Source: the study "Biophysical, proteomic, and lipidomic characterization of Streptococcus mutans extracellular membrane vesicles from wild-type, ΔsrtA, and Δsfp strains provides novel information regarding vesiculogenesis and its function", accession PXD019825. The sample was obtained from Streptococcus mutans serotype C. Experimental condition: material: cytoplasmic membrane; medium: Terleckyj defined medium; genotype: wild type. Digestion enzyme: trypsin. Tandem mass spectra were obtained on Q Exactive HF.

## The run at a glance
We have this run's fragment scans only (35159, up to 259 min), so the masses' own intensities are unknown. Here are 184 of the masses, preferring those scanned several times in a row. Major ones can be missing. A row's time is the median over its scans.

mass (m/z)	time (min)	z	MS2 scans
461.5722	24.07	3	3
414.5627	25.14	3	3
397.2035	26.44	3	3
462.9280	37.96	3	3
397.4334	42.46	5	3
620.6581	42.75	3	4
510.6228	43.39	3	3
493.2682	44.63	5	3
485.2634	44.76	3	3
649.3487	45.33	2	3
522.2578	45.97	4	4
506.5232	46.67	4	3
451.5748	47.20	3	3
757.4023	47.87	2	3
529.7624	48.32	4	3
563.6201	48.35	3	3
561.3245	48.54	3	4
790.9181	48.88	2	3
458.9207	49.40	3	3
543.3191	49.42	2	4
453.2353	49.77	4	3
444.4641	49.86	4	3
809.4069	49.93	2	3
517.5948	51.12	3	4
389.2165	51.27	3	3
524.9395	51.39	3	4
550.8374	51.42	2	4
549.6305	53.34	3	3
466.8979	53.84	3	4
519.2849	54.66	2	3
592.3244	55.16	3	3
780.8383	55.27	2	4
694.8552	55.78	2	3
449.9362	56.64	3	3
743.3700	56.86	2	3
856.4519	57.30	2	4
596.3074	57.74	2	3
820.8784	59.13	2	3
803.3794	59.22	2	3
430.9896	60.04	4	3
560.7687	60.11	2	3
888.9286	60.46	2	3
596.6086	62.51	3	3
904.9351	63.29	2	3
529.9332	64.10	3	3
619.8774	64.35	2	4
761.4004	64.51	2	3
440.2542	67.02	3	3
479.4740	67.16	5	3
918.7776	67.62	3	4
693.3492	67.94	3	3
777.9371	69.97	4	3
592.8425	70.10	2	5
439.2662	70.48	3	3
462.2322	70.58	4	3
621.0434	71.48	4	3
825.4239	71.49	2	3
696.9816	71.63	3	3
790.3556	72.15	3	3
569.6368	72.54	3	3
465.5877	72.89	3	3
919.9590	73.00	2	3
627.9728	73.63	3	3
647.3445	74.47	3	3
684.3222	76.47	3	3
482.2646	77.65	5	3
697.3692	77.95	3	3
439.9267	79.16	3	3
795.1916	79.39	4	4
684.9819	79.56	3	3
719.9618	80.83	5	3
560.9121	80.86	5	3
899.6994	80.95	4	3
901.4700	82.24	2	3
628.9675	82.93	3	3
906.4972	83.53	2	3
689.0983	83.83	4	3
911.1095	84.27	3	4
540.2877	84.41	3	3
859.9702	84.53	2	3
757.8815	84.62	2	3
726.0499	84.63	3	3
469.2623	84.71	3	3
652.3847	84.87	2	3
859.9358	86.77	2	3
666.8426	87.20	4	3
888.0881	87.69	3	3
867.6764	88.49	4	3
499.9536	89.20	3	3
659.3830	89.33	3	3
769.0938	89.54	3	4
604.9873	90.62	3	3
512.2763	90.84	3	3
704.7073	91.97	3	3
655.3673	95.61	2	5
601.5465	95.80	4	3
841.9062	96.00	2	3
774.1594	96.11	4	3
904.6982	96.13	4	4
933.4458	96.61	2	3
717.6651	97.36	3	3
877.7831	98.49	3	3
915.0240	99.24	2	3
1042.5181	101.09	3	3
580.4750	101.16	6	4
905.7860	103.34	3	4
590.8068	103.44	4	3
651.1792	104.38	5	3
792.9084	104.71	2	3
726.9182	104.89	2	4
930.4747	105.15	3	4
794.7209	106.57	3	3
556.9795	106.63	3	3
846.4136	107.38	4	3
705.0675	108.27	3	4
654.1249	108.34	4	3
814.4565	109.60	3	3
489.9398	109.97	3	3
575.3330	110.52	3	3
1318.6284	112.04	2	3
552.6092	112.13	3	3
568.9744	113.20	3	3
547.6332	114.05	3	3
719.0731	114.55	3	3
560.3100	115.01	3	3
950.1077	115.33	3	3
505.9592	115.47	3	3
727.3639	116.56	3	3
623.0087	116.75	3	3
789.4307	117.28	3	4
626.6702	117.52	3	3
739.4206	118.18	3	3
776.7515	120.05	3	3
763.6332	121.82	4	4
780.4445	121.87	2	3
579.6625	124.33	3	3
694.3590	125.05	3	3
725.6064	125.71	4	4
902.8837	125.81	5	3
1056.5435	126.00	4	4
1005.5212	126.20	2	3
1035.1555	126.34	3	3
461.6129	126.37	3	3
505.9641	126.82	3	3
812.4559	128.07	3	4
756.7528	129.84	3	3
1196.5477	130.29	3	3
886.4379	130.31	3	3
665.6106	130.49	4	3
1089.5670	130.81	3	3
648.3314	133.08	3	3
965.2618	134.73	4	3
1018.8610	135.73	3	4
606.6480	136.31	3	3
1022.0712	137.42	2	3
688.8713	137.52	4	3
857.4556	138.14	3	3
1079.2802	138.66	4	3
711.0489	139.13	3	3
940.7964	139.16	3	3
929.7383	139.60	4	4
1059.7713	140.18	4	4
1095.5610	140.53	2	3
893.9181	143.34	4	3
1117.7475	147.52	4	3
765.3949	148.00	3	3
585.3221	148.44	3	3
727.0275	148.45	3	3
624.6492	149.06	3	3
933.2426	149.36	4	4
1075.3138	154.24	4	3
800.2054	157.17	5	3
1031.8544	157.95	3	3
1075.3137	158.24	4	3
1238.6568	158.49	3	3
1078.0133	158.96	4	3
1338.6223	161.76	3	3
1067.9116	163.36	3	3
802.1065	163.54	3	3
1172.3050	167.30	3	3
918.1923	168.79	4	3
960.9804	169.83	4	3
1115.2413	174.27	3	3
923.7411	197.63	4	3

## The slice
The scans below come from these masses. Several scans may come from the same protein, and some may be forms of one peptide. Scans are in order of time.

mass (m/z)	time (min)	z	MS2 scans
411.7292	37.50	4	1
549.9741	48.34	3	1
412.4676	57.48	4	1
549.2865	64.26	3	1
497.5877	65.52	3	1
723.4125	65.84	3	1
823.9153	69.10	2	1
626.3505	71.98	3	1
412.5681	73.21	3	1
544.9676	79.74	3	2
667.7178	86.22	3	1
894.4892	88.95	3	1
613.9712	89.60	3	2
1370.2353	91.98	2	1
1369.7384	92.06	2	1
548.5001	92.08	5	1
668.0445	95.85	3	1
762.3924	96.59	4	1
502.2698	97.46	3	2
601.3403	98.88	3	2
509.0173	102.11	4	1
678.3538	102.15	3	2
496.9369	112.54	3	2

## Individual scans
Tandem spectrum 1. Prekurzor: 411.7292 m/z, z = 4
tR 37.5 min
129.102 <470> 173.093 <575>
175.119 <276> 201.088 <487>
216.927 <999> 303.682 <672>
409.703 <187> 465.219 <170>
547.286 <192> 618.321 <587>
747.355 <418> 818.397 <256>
Call: IKIVTAAEAEAEKDR
Conf.: high, 90%
Fragment ions:
ion	m/z
y1	175.119
y7^2+	409.703
y8-18^2+	465.219
y4	547.286
y5	618.321
y6	747.355
y7	818.397

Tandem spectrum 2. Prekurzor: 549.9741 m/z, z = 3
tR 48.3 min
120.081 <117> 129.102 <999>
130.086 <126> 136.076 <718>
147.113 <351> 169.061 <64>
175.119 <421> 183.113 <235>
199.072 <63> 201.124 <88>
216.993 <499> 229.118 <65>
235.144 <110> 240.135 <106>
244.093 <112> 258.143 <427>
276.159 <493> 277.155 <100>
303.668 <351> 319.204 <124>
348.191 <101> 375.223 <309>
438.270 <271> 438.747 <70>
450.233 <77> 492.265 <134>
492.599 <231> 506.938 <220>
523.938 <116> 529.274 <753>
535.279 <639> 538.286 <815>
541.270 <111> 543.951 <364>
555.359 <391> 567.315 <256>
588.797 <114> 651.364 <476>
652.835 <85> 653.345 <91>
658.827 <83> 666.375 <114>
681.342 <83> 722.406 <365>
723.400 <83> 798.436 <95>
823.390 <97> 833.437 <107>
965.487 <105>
Call: QVKVEVDQAIYVEK
Conf.: high, 90%
Fragment ions:
ion	m/z
y1-18	129.102
y1-17	130.086
imm(Y)	136.076
y1	147.113
internal VE-28	201.124
internal VE	229.118
internal DQ	244.093
y2-18	258.143
internal IY	277.155
internal AIY	348.191
y3	375.223
b4-17	438.270
y4	538.286
b5-17	567.315
y10-17^2+	588.797
y5	651.364
b6-17	666.375
y6	722.406
b7	798.436
y7-17	833.437
y8	965.487

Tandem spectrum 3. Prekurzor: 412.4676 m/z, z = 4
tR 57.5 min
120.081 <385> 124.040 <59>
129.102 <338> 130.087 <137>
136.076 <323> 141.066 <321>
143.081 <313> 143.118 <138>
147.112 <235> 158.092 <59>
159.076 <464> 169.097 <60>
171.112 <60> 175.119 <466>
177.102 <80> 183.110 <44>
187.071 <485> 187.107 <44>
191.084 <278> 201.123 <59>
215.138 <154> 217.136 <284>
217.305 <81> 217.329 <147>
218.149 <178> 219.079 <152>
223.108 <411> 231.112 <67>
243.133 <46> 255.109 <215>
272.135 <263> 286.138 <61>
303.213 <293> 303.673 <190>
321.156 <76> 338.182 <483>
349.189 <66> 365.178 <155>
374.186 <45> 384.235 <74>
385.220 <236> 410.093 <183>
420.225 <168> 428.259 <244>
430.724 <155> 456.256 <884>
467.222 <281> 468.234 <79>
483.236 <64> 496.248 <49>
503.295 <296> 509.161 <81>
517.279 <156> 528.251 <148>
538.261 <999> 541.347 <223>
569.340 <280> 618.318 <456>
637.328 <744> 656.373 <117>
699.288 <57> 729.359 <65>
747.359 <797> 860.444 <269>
Call: DRIALSMIEDAEKR
Conf.: very high, 99%
Fragment ions:
ion	m/z
y1-17	158.092
y1	175.119
b2-17	255.109
b2	272.135
y2	303.213
y6-18^2+	365.178
y6^2+	374.186
b3	385.220
a4	428.259
y7^2+	430.724
b4	456.256
y8^2+	496.248
y4	503.295
a5	541.347
b5	569.340
y5	618.318
b6	656.373
y6-18	729.359
y6	747.359
y7	860.444

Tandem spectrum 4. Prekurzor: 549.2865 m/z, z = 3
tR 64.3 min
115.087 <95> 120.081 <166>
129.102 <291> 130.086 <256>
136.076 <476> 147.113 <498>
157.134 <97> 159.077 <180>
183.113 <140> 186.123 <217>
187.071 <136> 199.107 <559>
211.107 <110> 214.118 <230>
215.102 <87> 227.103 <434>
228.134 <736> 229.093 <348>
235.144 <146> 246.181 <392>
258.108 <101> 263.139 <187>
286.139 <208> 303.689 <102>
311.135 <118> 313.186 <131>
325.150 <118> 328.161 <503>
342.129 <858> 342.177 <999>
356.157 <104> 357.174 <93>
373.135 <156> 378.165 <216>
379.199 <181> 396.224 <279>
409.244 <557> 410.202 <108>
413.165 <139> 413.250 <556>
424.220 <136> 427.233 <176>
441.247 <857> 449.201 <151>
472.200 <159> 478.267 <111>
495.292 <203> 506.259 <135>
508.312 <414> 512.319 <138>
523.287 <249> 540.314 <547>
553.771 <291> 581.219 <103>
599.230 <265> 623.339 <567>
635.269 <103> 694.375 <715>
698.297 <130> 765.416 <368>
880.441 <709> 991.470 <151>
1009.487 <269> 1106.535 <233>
Call: LNNVVPEDAADVYVK
Conf.: very high, 99%
Fragment ions:
ion	m/z
y1-18	129.102
y1-17	130.086
imm(Y)	136.076
y1	147.113
internal DA-28	159.077
internal NV-28	186.123
internal DA	187.071
internal PE-28	199.107
b2-17	211.107
internal NV	214.118
internal DV	215.102
internal PE	227.103
b2	228.134
internal NN	229.093
internal VY-28	235.144
y2	246.181
internal DAA	258.108
internal VY	263.139
internal ADV	286.139
internal NVV	313.186
b3-17	325.150
internal NNV	328.161
internal PED	342.129
b3	342.177
internal AADV	357.174
internal DAAD	373.135
internal DVY	378.165
y3	409.244
internal PEDA	413.165
a4	413.250
b4-17	424.220
internal NNVV	427.233
b4	441.247
internal ADVY	449.201
y4	508.312
a5	512.319
b5-17	523.287
b5	540.314
y10^2+	553.771
internal PEDAAD	599.230
y5	623.339
y6	694.375
y7	765.416
y8	880.441
y9-18	991.470
y9	1009.487
y10	1106.535

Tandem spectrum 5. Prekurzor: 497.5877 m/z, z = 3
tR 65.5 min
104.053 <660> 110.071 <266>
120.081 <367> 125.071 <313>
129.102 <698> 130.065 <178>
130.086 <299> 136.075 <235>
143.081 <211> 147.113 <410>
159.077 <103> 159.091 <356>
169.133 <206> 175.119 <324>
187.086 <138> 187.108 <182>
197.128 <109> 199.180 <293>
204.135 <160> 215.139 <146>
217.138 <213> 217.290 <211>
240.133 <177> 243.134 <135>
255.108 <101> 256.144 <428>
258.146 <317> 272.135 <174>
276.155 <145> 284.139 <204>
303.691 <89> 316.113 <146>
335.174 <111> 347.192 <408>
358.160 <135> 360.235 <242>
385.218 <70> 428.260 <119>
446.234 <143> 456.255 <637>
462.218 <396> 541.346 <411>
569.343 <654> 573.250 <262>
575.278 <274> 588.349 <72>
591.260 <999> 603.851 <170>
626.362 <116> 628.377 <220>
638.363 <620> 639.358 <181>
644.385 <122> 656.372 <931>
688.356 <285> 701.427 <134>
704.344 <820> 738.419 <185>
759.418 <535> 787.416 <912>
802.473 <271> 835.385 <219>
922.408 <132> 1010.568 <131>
Relative to scan 3, the neutral mass is about 156.10 Da lighter. Recurring here: that scan's b2, b3, b4, b5 and b6. Shifted by that mass: scan 3's y2 to 147.113 (y1 here), y4 to 347.192 (y3 here), y5 to 462.218 (y4 here), y6 to 591.260 (y5 here), y7 to 704.344 (y6 here).
Call: DRIALSMIEDAEK
Conf.: very high, 99%
Fragment ions:
ion	m/z
imm(M)	104.053
y1-18	129.102
y1-17	130.086
y1	147.113
internal IE-28	215.139
internal IE	243.134
b2-17	255.108
y2-18	258.146
b2	272.135
y2	276.155
internal EDA	316.113
y3	347.192
internal IED	358.160
b3	385.218
a4	428.260
b4	456.255
y4	462.218
a5	541.346
b5	569.343
y5-18	573.250
y5	591.260
a6	628.377
b6-18	638.363
b6	656.372
y6	704.344
a7	759.418
b7	787.416
y7	835.385
y8	922.408

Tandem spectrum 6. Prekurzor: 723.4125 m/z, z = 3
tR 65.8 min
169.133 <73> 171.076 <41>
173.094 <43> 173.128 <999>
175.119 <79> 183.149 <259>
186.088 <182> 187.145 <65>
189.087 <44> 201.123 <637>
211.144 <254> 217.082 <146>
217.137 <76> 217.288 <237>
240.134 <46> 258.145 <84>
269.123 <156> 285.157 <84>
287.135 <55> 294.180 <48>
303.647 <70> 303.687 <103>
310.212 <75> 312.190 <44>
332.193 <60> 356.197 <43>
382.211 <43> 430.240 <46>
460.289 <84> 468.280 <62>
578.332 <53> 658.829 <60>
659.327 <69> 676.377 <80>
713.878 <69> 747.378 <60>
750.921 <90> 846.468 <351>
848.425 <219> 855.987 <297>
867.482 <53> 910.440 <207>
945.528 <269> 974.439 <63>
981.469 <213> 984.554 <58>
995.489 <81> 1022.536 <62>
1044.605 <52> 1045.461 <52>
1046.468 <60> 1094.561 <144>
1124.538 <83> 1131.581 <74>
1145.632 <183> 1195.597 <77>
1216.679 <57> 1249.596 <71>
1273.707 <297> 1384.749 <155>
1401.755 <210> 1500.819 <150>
Call: TVVGTPIVQGATVVGTVEKQGK
Conf.: very high, 99%
Fragment ions:
ion	m/z
a2	173.128
internal PI-28	183.149
internal QG	186.088
b2	201.123
internal PI	211.144
internal EK-18	240.134
internal EK	258.145
internal VQG	285.157
internal TPI-18	294.180
internal PIV	310.212
internal TPI	312.190
y3	332.193
y4	460.289
y15^2+	750.921
y8	846.468
y17^2+	855.987
y9	945.528
y20^2+	984.554
y10	1044.605
y11	1145.632
y12	1216.679
y13	1273.707
y14-17	1384.749
y14	1401.755
y15	1500.819

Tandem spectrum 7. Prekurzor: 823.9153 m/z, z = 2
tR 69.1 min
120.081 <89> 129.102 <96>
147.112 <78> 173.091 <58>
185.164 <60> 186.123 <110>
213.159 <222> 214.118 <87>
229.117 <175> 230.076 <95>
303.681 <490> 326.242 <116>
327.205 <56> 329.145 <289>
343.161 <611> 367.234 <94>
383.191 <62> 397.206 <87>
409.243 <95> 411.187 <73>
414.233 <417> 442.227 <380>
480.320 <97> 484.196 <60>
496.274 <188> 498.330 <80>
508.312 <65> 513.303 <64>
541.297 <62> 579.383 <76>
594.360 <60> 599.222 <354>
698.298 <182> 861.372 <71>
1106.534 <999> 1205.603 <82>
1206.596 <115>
Compared with scan 4, this peptide measures about 0.98 Da heavier. The peaks in common include that scan's y1, y3, y4 and y10. Shifted by that mass: scan 4's b2 to 229.117, b3 to 343.161, b4 to 442.227, b5 to 541.297.
Call: LN(+0.98)NVVPEDAADVYVK
Conf.: high, 95%
Fragment ions:
ion	m/z
y1-18	129.102
y1	147.112
b2	229.117
internal N(+0.98)NV	329.145
b3	343.161
y3	409.243
a4	414.233
b4	442.227
y4	508.312
a5	513.303
b5	541.297
y10	1106.534
y11	1205.603
y11 isotope	1206.596

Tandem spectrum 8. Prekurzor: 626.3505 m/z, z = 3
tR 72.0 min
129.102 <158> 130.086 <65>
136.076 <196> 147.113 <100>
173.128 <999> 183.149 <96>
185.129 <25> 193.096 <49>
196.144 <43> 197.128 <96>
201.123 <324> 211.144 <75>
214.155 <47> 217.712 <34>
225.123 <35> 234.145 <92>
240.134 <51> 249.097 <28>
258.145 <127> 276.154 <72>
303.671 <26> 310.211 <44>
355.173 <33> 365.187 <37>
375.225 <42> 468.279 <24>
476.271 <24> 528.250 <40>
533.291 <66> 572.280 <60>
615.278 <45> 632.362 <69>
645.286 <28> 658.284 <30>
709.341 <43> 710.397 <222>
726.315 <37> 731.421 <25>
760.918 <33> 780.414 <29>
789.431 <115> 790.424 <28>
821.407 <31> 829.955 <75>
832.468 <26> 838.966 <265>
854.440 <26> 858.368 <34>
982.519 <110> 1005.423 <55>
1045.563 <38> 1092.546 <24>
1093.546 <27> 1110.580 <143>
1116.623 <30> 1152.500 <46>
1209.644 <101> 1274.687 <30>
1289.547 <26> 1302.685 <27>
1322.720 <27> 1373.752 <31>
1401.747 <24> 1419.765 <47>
Call: not identified

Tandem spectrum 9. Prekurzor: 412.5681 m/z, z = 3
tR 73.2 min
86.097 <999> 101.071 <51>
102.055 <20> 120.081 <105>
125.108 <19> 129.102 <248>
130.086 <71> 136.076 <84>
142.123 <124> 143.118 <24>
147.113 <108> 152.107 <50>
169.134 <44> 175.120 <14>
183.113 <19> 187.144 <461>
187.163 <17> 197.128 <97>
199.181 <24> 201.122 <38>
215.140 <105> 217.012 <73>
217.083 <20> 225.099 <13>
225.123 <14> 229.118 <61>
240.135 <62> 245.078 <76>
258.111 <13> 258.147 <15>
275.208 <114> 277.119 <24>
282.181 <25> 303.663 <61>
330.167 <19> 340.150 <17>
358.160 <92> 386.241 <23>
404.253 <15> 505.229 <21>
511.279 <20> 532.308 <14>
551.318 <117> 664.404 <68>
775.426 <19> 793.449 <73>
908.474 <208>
Call: LTLDELFEKK
Conf.: very high, 99%
Fragment ions:
ion	m/z
imm(L/I)	86.097
imm(E)	102.055
imm(F)	120.081
y1-18	129.102
y1-17	130.086
y1	147.113
a2	187.144
b2-18	197.128
internal LD-28	201.122
b2	215.140
internal DE-28	217.083
internal LD	229.118
internal EK-18	240.135
internal DE	245.078
internal EK	258.147
y2	275.208
internal FE	277.119
internal TLD	330.167
internal LDE-18	340.150
internal LDE	358.160
y3-18	386.241
y3	404.253
internal DELF	505.229
y8^2+	511.279
y4	551.318
y5	664.404
y6-18	775.426
y6	793.449
y7	908.474

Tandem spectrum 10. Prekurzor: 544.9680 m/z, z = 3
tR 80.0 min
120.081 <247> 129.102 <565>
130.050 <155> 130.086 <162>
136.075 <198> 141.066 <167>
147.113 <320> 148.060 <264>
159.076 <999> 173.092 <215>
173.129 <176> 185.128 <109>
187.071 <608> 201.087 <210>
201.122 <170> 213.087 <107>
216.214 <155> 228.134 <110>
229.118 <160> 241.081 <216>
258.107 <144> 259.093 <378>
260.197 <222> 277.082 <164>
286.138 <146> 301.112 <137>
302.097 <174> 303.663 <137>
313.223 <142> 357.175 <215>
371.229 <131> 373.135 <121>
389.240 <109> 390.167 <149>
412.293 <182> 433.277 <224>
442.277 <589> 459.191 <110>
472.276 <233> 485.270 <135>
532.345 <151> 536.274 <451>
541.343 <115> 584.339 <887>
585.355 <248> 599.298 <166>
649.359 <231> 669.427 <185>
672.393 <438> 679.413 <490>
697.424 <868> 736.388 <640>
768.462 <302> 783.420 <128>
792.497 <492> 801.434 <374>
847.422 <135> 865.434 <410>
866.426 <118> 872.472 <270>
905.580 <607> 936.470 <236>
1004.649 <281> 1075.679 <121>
Call: KAIVDGLAESIM(+15.99)ELK
Conf.: very high, 99%
Fragment ions:
ion	m/z
y1-18	129.102
y1-17	130.086
y1	147.113
y2	260.197
internal DGL	286.138
b3	313.223
internal DGLA	357.175
y3-18	371.229
y3	389.240
internal IM(+15.99)E	390.167
b4	412.293
y4-64	472.276
y4	536.274
b6	584.339
y5	649.359
a7	669.427
y6-64	672.393
b7-18	679.413
b7	697.424
y6	736.388
b8	768.462
y7-64	801.434
y7-18	847.422
y7	865.434
y8-64	872.472
y8	936.470

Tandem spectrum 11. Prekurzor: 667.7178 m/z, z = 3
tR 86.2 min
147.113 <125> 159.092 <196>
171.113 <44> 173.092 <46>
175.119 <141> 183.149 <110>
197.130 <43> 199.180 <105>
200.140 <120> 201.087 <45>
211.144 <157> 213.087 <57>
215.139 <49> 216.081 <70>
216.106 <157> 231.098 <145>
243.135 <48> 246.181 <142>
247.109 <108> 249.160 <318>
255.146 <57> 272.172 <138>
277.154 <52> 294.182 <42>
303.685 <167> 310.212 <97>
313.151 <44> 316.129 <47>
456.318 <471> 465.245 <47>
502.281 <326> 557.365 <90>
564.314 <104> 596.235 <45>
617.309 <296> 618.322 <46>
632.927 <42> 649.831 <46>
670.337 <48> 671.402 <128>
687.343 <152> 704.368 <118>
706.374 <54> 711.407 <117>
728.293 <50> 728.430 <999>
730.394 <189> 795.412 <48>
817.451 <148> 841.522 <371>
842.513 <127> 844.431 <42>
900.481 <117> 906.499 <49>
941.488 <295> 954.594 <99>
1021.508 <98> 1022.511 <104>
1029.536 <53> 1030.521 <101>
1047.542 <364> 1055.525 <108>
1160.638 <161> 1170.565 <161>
Call: AKIYNNITELIGNTPIVK
Conf.: very high, 99%
Fragment ions:
ion	m/z
y1	147.113
internal IG	171.113
internal PI-28	183.149
internal IT-18	197.130
b2	200.140
internal PI	211.144
internal TE-18	213.087
internal IT	215.139
internal TE	231.098
internal EL	243.135
y2	246.181
internal IY-28	249.160
internal IY	277.154
internal PIV	310.212
internal NTP	313.151
y4	456.318
y5	557.365
y6	671.402
b6-17	687.343
b6	704.368
y7-17	711.407
y7	728.430
b7	817.451
y8	841.522
b8-18	900.481
y9	954.594
b9-18	1029.536
b9-17	1030.521
b9	1047.542
b10	1160.638

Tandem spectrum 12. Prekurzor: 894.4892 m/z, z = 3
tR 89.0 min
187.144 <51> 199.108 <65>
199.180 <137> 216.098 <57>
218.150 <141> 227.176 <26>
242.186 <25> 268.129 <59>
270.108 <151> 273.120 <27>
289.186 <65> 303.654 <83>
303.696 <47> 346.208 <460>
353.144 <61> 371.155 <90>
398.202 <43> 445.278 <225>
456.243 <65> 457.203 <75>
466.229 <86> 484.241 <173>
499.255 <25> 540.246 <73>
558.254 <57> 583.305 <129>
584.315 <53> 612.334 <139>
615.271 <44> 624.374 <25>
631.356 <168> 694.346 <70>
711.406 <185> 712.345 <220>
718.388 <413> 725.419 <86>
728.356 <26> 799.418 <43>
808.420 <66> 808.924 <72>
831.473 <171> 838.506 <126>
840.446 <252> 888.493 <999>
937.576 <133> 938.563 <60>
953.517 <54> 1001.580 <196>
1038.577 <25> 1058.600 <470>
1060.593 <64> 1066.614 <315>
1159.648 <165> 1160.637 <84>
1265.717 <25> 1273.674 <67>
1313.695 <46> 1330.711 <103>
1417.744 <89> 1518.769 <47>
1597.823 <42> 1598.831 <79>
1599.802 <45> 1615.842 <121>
Call: LIKPGDTIVEPTSGNTGIGLSWVGAAK
Conf.: very high, 99%
Fragment ions:
ion	m/z
internal PT	199.108
a2	199.180
internal NT	216.098
y2	218.150
b2	227.176
internal IK	242.186
internal PGD	270.108
internal GNT	273.120
y3	289.186
y4	346.208
internal PGDT	371.155
internal KPGD	398.202
y5	445.278
internal PTSGN	457.203
internal PGDTI	484.241
internal PTSGNT	558.254
internal PGDTIV	583.305
b6	624.374
y6	631.356
y7	718.388
b7	725.419
y17-18^2+	799.418
y17^2+	808.420
y17^2+ isotope	808.924
y8	831.473
b8	838.506
y9	888.493
b9	937.576
y10	1001.580
y11	1058.600
b10	1066.614
y12	1159.648
y14-17	1313.695
y14	1330.711
y15	1417.744
y17-18	1597.823
y17-17	1598.831
y17	1615.842

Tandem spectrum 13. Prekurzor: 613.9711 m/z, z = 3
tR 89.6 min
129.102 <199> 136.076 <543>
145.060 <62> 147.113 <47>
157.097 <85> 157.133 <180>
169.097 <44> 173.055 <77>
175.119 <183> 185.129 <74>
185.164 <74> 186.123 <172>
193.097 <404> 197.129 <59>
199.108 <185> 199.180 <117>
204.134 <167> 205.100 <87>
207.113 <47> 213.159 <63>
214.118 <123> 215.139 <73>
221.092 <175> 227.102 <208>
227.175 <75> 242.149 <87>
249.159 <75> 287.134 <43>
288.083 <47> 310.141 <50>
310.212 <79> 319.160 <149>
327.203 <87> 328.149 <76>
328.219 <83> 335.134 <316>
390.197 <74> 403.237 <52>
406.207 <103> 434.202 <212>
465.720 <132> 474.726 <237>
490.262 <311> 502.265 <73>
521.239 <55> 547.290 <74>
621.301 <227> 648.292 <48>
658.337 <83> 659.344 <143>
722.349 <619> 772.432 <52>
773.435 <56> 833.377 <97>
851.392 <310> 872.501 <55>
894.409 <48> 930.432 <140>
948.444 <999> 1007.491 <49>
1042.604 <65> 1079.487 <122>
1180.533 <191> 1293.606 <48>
Call: GYNVIITMPETMSVER
Conf.: very high, 99%
Fragment ions:
ion	m/z
imm(Y)	136.076
y1	175.119
internal VI-28	185.164
internal NV-28	186.123
a2	193.097
internal IT-18	197.129
internal PE-28	199.108
internal II-28	199.180
internal VI	213.159
internal NV	214.118
internal IT	215.139
b2	221.092
internal PE	227.102
internal II	227.175
y2-17	287.134
internal PET-18	310.141
internal NVI	327.203
internal PET	328.149
b3	335.134
a4	406.207
b4	434.202
y8-18^2+	465.720
y8^2+	474.726
y4	490.262
b5	547.290
y5	621.301
y6	722.349
y7-18	833.377
y7	851.392
y8-18	930.432
y8	948.444
y9	1079.487
y10	1180.533
y11	1293.606

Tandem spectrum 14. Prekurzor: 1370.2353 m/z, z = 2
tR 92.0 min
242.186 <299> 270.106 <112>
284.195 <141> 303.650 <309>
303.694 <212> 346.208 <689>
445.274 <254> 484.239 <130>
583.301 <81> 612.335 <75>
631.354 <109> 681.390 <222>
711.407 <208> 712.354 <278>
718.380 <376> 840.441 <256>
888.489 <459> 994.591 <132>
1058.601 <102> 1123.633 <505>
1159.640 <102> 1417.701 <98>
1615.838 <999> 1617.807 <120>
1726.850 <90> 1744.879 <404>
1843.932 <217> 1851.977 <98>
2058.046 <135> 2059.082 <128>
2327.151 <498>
Call: GLIKPGDTIVEPTSGNTGIGLSWVGAAK with an M+1 precursor
Conf.: high, 90%
Fragment ions:
ion	m/z
internal IK	242.186
internal PGD	270.106
b3	284.195
y4	346.208
y5	445.274
internal PGDTI	484.239
internal PGDTIV	583.301
y6	631.354
b7	681.390
y7	718.380
y9	888.489
b10	994.591
y11	1058.601
b11	1123.633
y12	1159.640
y17	1615.838
y18-18	1726.850
y18	1744.879
y19	1843.932
y21	2058.046
y24	2327.151

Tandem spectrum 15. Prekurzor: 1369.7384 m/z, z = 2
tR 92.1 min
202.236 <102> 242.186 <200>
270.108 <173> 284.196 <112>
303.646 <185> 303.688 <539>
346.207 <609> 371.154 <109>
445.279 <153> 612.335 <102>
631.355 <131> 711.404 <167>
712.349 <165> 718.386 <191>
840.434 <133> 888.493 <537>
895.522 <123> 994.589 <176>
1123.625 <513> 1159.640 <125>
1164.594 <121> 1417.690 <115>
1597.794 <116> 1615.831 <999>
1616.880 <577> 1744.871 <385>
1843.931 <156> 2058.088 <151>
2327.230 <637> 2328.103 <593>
Relative to scan 12, this peptide measures about 57.02 Da heavier. Shared peaks include scan 12's y4, y5, y6, y7, y9, y12 and y17. Moved by the same mass: that scan's b2 to 284.196 (b3 here), b8 to 895.522 (b9 here), b9 to 994.589 (b10 here), b10 to 1123.625 (b11 here).
Call: GLIKPGDTIVEPTSGNTGIGLSWVGAAK
Conf.: high, 90%
Fragment ions:
ion	m/z
internal IK	242.186
internal PGD	270.108
b3	284.196
y4	346.207
internal PGDT	371.154
y5	445.279
y6	631.355
y7	718.386
y9	888.493
b9	895.522
b10	994.589
b11	1123.625
y12	1159.640
y17	1615.831
y18	1744.871
y19	1843.931
y21	2058.088

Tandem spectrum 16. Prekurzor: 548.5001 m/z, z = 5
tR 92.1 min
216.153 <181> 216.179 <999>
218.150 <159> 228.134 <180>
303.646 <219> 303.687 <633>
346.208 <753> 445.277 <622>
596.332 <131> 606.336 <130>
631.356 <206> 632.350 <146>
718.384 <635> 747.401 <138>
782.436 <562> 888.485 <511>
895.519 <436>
The same neutral mass as scan 15, at another charge and at about the same time. Recurring here: scan 15's b9, y4, y5, y6, y7 and y9.
Call: GLIKPGDTIVEPTSGNTGIGLSWVGAAK
Conf.: high, 90%
Fragment ions:
ion	m/z
y2	218.150
internal GIG	228.134
y4	346.208
y5	445.277
y6	631.356
y7	718.384
b8	782.436
y9	888.485
b9	895.519

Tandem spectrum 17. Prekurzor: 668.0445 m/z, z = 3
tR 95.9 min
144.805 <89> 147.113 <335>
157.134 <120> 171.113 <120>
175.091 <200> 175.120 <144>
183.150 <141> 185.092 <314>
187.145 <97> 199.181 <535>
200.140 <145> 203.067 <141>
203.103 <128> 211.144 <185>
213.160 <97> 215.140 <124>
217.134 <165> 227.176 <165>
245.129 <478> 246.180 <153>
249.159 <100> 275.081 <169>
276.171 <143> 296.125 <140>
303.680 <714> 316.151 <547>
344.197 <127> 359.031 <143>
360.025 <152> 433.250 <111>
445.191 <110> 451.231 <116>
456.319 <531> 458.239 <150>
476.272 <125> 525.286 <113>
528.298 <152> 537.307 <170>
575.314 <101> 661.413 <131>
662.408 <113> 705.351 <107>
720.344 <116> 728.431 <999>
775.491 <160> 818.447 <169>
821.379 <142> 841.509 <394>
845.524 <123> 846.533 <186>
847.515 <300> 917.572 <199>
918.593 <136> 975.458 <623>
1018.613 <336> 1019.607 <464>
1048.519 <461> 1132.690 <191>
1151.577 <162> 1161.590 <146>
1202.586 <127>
Relative to scan 11, the neutral mass is about 0.98 Da heavier. Recurring here: scan 11's b2, y1, y2, y4, y7 and y8. Shifted by that mass: scan 11's b6 to 705.351, b7 to 818.447, b9 to 1048.519.
Call: AKIYNN(+0.98)ITELIGNTPIVK
Conf.: low, 50%
Competing matches: AKIYN(+0.98)NITELIGNTPIVK - low, 45%
The doubt is over which residue is modified.
Fragment ions for the first candidate:
ion	m/z
y1	147.113
b2	200.140
y2	246.180
y4	456.319
b6	705.351
y7	728.431
b7	818.447
y8	841.509
b9	1048.519

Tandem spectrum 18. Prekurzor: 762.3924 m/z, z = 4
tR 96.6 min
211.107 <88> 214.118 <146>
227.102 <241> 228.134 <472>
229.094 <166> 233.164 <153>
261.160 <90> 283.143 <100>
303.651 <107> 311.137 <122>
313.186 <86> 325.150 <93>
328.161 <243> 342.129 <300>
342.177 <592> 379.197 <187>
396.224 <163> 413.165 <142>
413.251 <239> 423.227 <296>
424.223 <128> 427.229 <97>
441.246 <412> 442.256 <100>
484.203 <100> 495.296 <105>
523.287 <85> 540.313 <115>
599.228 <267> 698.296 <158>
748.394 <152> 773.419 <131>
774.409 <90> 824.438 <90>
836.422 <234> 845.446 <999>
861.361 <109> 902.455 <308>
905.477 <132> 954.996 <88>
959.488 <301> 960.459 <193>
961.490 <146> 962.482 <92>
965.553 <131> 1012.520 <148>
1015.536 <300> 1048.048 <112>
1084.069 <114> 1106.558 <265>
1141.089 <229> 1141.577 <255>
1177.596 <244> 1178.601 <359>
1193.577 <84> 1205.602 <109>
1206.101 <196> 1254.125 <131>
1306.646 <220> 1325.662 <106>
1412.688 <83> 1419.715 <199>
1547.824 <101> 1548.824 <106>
Relative to scan 4, this peptide measures about 1400.70 Da heavier. The peaks in common include scan 4's b2, b3, b4 and b5. Moved by the same mass, divided by the ion's charge: scan 4's y1 to 1547.824 (y14 here), y10^2+ to 1254.125 (y23^2+ here).
Call: LNNVVPEDAADVYVKLEAFNPGSSVKDR
Conf.: very high, 99%
Fragment ions:
ion	m/z
b2-17	211.107
internal NV	214.118
internal PE	227.102
b2	228.134
internal NN	229.094
internal NVV	313.186
b3-17	325.150
internal NNV	328.161
internal PED	342.129
b3	342.177
internal PEDA	413.165
a4	413.251
y8^2+	423.227
b4-17	424.223
internal NNVV	427.229
b4	441.246
internal PEDAA	484.203
b5-17	523.287
b5	540.313
internal PEDAAD	599.228
y7	748.394
y14^2+	774.409
y23^3+	836.422
y8	845.446
y25^3+	902.455
y16^2+	905.477
y17^2+	954.996
y9	959.488
b18-17^2+	962.482
y18^2+	1012.520
y19^2+	1048.048
y10	1106.558
y21^2+	1141.089
b21-17^2+	1141.577
y11	1177.596
b22^2+	1178.601
y22^2+	1205.602
y22^2+ isotope	1206.101
y23^2+	1254.125
y12	1306.646
y13	1419.715
y14	1547.824
y14 isotope	1548.824

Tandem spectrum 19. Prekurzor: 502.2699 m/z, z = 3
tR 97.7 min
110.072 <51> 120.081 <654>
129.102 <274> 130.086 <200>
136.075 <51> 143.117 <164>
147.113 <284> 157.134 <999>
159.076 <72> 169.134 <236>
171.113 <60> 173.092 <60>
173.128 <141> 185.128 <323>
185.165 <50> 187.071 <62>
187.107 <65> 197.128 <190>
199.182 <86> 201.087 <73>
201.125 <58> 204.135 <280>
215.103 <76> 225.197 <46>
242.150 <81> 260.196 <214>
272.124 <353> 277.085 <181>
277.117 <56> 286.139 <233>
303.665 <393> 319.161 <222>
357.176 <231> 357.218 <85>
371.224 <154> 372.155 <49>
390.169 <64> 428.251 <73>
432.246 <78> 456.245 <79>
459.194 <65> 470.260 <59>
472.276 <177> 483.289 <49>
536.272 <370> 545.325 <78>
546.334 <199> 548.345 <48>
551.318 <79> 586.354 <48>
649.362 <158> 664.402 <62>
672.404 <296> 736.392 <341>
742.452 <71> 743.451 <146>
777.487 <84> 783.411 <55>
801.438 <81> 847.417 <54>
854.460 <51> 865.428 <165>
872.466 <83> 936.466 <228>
Relative to scan 10, this peptide measures about 128.09 Da lighter. Recurring here: that scan's y1, y2, y4, y5, y6, y7 and y8. Shifted by that mass: scan 10's b3 to 185.128 (b2 here), b6 to 456.245 (b5 here).
Call: AIVDGLAESIM(+15.99)ELK
Conf.: very high, 99%
Fragment ions:
ion	m/z
y1-18	129.102
y1-17	130.086
y1	147.113
a2	157.134
b2	185.128
internal GLA	242.150
y2	260.196
internal VDG	272.124
internal DGL	286.139
internal DGLA	357.176
y3-18	371.224
internal IM(+15.99)E	390.169
a5	428.251
b5	456.245
y4-64	472.276
y4	536.272
b6-18	551.318
y5	649.362
y6	736.392
y7-64	801.438
y7-18	847.417
y7	865.428
y8-64	872.466
y8	936.466

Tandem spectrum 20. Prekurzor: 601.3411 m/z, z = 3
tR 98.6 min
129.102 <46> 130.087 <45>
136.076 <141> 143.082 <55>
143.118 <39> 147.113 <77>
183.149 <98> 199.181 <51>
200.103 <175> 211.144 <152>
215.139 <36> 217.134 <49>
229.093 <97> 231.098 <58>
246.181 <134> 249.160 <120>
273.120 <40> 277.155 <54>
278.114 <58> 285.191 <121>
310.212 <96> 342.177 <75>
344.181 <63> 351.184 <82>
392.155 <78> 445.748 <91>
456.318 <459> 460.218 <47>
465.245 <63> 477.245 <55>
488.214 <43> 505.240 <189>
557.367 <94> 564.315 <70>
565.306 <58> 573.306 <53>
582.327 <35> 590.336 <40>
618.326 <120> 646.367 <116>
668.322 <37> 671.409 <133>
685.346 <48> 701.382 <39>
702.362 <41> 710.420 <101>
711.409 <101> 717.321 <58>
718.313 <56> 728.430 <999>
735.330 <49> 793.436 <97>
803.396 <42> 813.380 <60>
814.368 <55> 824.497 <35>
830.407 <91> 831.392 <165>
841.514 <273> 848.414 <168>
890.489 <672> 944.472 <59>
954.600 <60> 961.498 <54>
Compared with scan 11, the neutral mass is about 199.13 Da lighter. The peaks in common include scan 11's y1, y2, y4, y5, y6, y7, y8 and y9. Shifted by that mass: scan 11's b6 to 505.240 (b4 here), b7 to 618.326 (b5 here), b9 to 848.414 (b7 here), b10 to 961.498 (b8 here).
Call: IYNNITELIGNTPIVK
Conf.: very high, 99%
Fragment ions:
ion	m/z
y1-18	129.102
y1-17	130.087
imm(Y)	136.076
y1	147.113
internal PI-28	183.149
internal PI	211.144
internal IT	215.139
internal NN	229.093
internal TE	231.098
y2	246.181
a2	249.160
internal GNT	273.120
b2	277.155
internal YN	278.114
internal PIV	310.212
internal NNI	342.177
internal ITE	344.181
internal YNN	392.155
y4	456.318
a4	477.245
b4-17	488.214
b4	505.240
y5	557.367
b5	618.326
y6	671.409
y7-18	710.420
y7-17	711.409
y7	728.430
b7-18	830.407
b7-17	831.392
y8	841.514
b7	848.414
b8-17	944.472
y9	954.600
b8	961.498
Probably mixed in: AAGLPFGPLFGR [z=2] - b2 143.082, b3 200.103, y6 646.367, y7 793.436, y8 890.489

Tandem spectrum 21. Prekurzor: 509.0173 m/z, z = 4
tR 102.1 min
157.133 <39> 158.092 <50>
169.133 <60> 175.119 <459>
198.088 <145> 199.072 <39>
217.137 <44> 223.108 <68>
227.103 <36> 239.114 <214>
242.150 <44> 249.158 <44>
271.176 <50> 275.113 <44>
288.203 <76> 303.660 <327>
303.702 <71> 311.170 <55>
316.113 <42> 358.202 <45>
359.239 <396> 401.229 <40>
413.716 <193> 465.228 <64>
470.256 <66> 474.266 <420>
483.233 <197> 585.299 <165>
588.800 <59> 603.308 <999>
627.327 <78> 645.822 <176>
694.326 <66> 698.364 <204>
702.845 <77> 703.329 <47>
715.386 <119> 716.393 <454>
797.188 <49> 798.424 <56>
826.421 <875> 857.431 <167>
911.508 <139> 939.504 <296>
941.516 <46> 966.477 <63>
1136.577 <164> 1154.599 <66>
Call: LMRPEAQIQSYIEDALR
Conf.: very high, 99%
Fragment ions:
ion	m/z
y1-17	158.092
y1	175.119
a2	217.137
internal PE	227.103
internal QI	242.150
y2-17	271.176
y2	288.203
internal EDA	316.113
y3	359.239
b3	401.229
b7^2+	413.716
b8^2+	470.256
y4	474.266
y5-18	585.299
y5	603.308
b5	627.327
b6	698.364
y6	716.393
a7	798.424
b7	826.421
a8	911.508
b8	939.504
b10-18	1136.577
b10	1154.599

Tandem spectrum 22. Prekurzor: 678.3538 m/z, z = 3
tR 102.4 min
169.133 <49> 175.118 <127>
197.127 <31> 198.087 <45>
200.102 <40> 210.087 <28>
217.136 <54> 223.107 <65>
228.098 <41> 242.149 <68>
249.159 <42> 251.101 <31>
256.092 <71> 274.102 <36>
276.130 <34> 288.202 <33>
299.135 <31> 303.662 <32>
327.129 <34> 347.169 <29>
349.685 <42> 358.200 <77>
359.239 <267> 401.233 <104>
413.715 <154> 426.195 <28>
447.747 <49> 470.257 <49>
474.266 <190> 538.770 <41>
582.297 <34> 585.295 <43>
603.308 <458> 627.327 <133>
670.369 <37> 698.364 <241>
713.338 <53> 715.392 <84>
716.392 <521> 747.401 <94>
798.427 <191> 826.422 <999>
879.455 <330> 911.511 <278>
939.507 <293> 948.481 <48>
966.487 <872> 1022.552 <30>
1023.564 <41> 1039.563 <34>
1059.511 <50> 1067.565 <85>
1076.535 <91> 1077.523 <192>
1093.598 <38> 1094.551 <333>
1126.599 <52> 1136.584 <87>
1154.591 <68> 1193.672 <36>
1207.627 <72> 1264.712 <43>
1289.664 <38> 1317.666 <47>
The same neutral mass as scan 21, in a different charge state and at about the same time. The peaks in common include scan 21's b8^2+, b10, y1, y2, y3, y4, y5 and y6.
Call: LMRPEAQIQSYIEDALR
Conf.: very high, 99%
Fragment ions:
ion	m/z
y1	175.118
internal AQ	200.102
a2	217.136
internal SY-28	223.107
internal QI	242.149
internal SY	251.101
y2	288.202
b6^2+	349.685
y3	359.239
b3	401.233
b7^2+	413.715
internal PEAQ	426.195
b8^2+	470.257
y4	474.266
y9-18^2+	538.770
y5-18	585.295
y5	603.308
b5	627.327
a6	670.369
b6	698.364
y6	716.392
a7	798.427
b7	826.422
y7	879.455
a8	911.511
b8	939.507
y8-18	948.481
y8	966.487
a9	1039.563
b9	1067.565
y9-18	1076.535
y9-17	1077.523
y9	1094.551
a10	1126.599
b10-18	1136.584
b10	1154.591
y10	1207.627
a11	1289.664
b11	1317.666

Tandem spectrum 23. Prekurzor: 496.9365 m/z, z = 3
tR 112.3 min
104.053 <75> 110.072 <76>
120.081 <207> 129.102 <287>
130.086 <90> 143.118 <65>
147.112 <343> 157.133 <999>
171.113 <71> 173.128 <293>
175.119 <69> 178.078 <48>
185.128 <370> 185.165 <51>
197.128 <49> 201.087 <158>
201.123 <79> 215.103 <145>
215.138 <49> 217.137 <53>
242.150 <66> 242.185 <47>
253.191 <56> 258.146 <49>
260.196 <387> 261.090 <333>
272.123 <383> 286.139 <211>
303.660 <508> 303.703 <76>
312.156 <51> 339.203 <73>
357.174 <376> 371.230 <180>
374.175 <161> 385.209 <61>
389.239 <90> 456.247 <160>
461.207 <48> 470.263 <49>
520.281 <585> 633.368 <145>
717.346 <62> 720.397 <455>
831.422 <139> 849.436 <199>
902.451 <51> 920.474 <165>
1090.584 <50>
Against scan 19, the neutral mass is about 16.00 Da lighter. The peaks in common include scan 19's b2, b5, y1 and y2. Moved by the same mass: that scan's y4 to 520.281, y5 to 633.368, y6 to 720.397, y7 to 849.436, y8 to 920.474.
Call: AIVDGLAESIMELK
Conf.: very high, 99%
Fragment ions:
ion	m/z
imm(M)	104.053
y1-18	129.102
y1-17	130.086
internal GL-28	143.118
y1	147.112
a2	157.133
internal GL	171.113
internal SI-28	173.128
b2	185.128
internal AE	201.087
internal SI	201.123
internal VD	215.103
internal GLA	242.150
y2-18	242.185
y2	260.196
internal ME	261.090
internal VDG	272.123
internal DGL	286.139
internal DGLA	357.174
y3-18	371.230
internal IME	374.175
internal IVDG	385.209
y3	389.239
b5	456.247
internal ESIM	461.207
y4	520.281
y5	633.368
y6	720.397
y7-18	831.422
y7	849.436
y8-18	902.451
y8	920.474
y10	1090.584

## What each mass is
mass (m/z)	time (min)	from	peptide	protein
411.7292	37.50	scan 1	IKIVTAAEAEAEKDR	SPFH domain-containing protein (A0AAX1K0Y4)
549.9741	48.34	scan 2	QVKVEVDQAIYVEK	rplU
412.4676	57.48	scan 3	DRIALSMIEDAEKR	cysK
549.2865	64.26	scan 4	LNNVVPEDAADVYVK	cysK
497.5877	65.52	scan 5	DRIALSMIEDAEK	cysK
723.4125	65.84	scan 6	TVVGTPIVQGATVVGTVEKQGK	rplU
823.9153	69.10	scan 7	LN(+0.98)NVVPEDAADVYVK	cysK
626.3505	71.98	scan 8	unassigned	-
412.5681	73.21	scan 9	LTLDELFEKK	SPFH domain-containing protein (A0AAX1K0Y4)
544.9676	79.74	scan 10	KAIVDGLAESIM(+15.99)ELK	SPFH domain-containing protein (A0AAX1K0Y4)
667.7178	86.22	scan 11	AKIYNNITELIGNTPIVK	cysK
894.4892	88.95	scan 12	LIKPGDTIVEPTSGNTGIGLSWVGAAK	cysK
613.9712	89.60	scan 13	GYNVIITMPETMSVER	cysK
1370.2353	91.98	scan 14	GLIKPGDTIVEPTSGNTGIGLSWVGAAK with an M+1 precursor	cysK
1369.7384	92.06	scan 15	GLIKPGDTIVEPTSGNTGIGLSWVGAAK	cysK
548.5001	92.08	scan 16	GLIKPGDTIVEPTSGNTGIGLSWVGAAK	cysK
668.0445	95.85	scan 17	AKIYNN(+0.98)ITELIGNTPIVK (site uncertain)	cysK
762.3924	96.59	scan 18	LNNVVPEDAADVYVKLEAFNPGSSVKDR	cysK
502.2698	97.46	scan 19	AIVDGLAESIM(+15.99)ELK	SPFH domain-containing protein (A0AAX1K0Y4)
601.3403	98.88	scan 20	IYNNITELIGNTPIVK	cysK
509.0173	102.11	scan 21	LMRPEAQIQSYIEDALR	SPFH domain-containing protein (A0AAX1K0Y4)
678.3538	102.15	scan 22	LMRPEAQIQSYIEDALR	SPFH domain-containing protein (A0AAX1K0Y4)
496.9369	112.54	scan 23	AIVDGLAESIMELK	SPFH domain-containing protein (A0AAX1K0Y4)

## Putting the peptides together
- Scans 1, 9, 10, 19, 21, 22 and 23: 5 peptides of SPFH domain-containing protein (IGS65_006640, A0AAX1K0Y4). These scans cover residues 105-121, 127-136, 198-212 and 223-237 of its 295 residues.
- Scans 2 and 6: 2 peptides of Large ribosomal subunit protein bL21 (rplU, Q8DUQ6). These scans cover residues 13-26 and 48-69 of its 104 residues.
- Scans 3, 4, 5, 7, 11, 12, 13, 14, 15, 16, 17, 18 and 20: 9 peptides of Cysteine synthase (cysK, A0AAX1JZP6). These scans cover residues 2-103 of its 308 residues.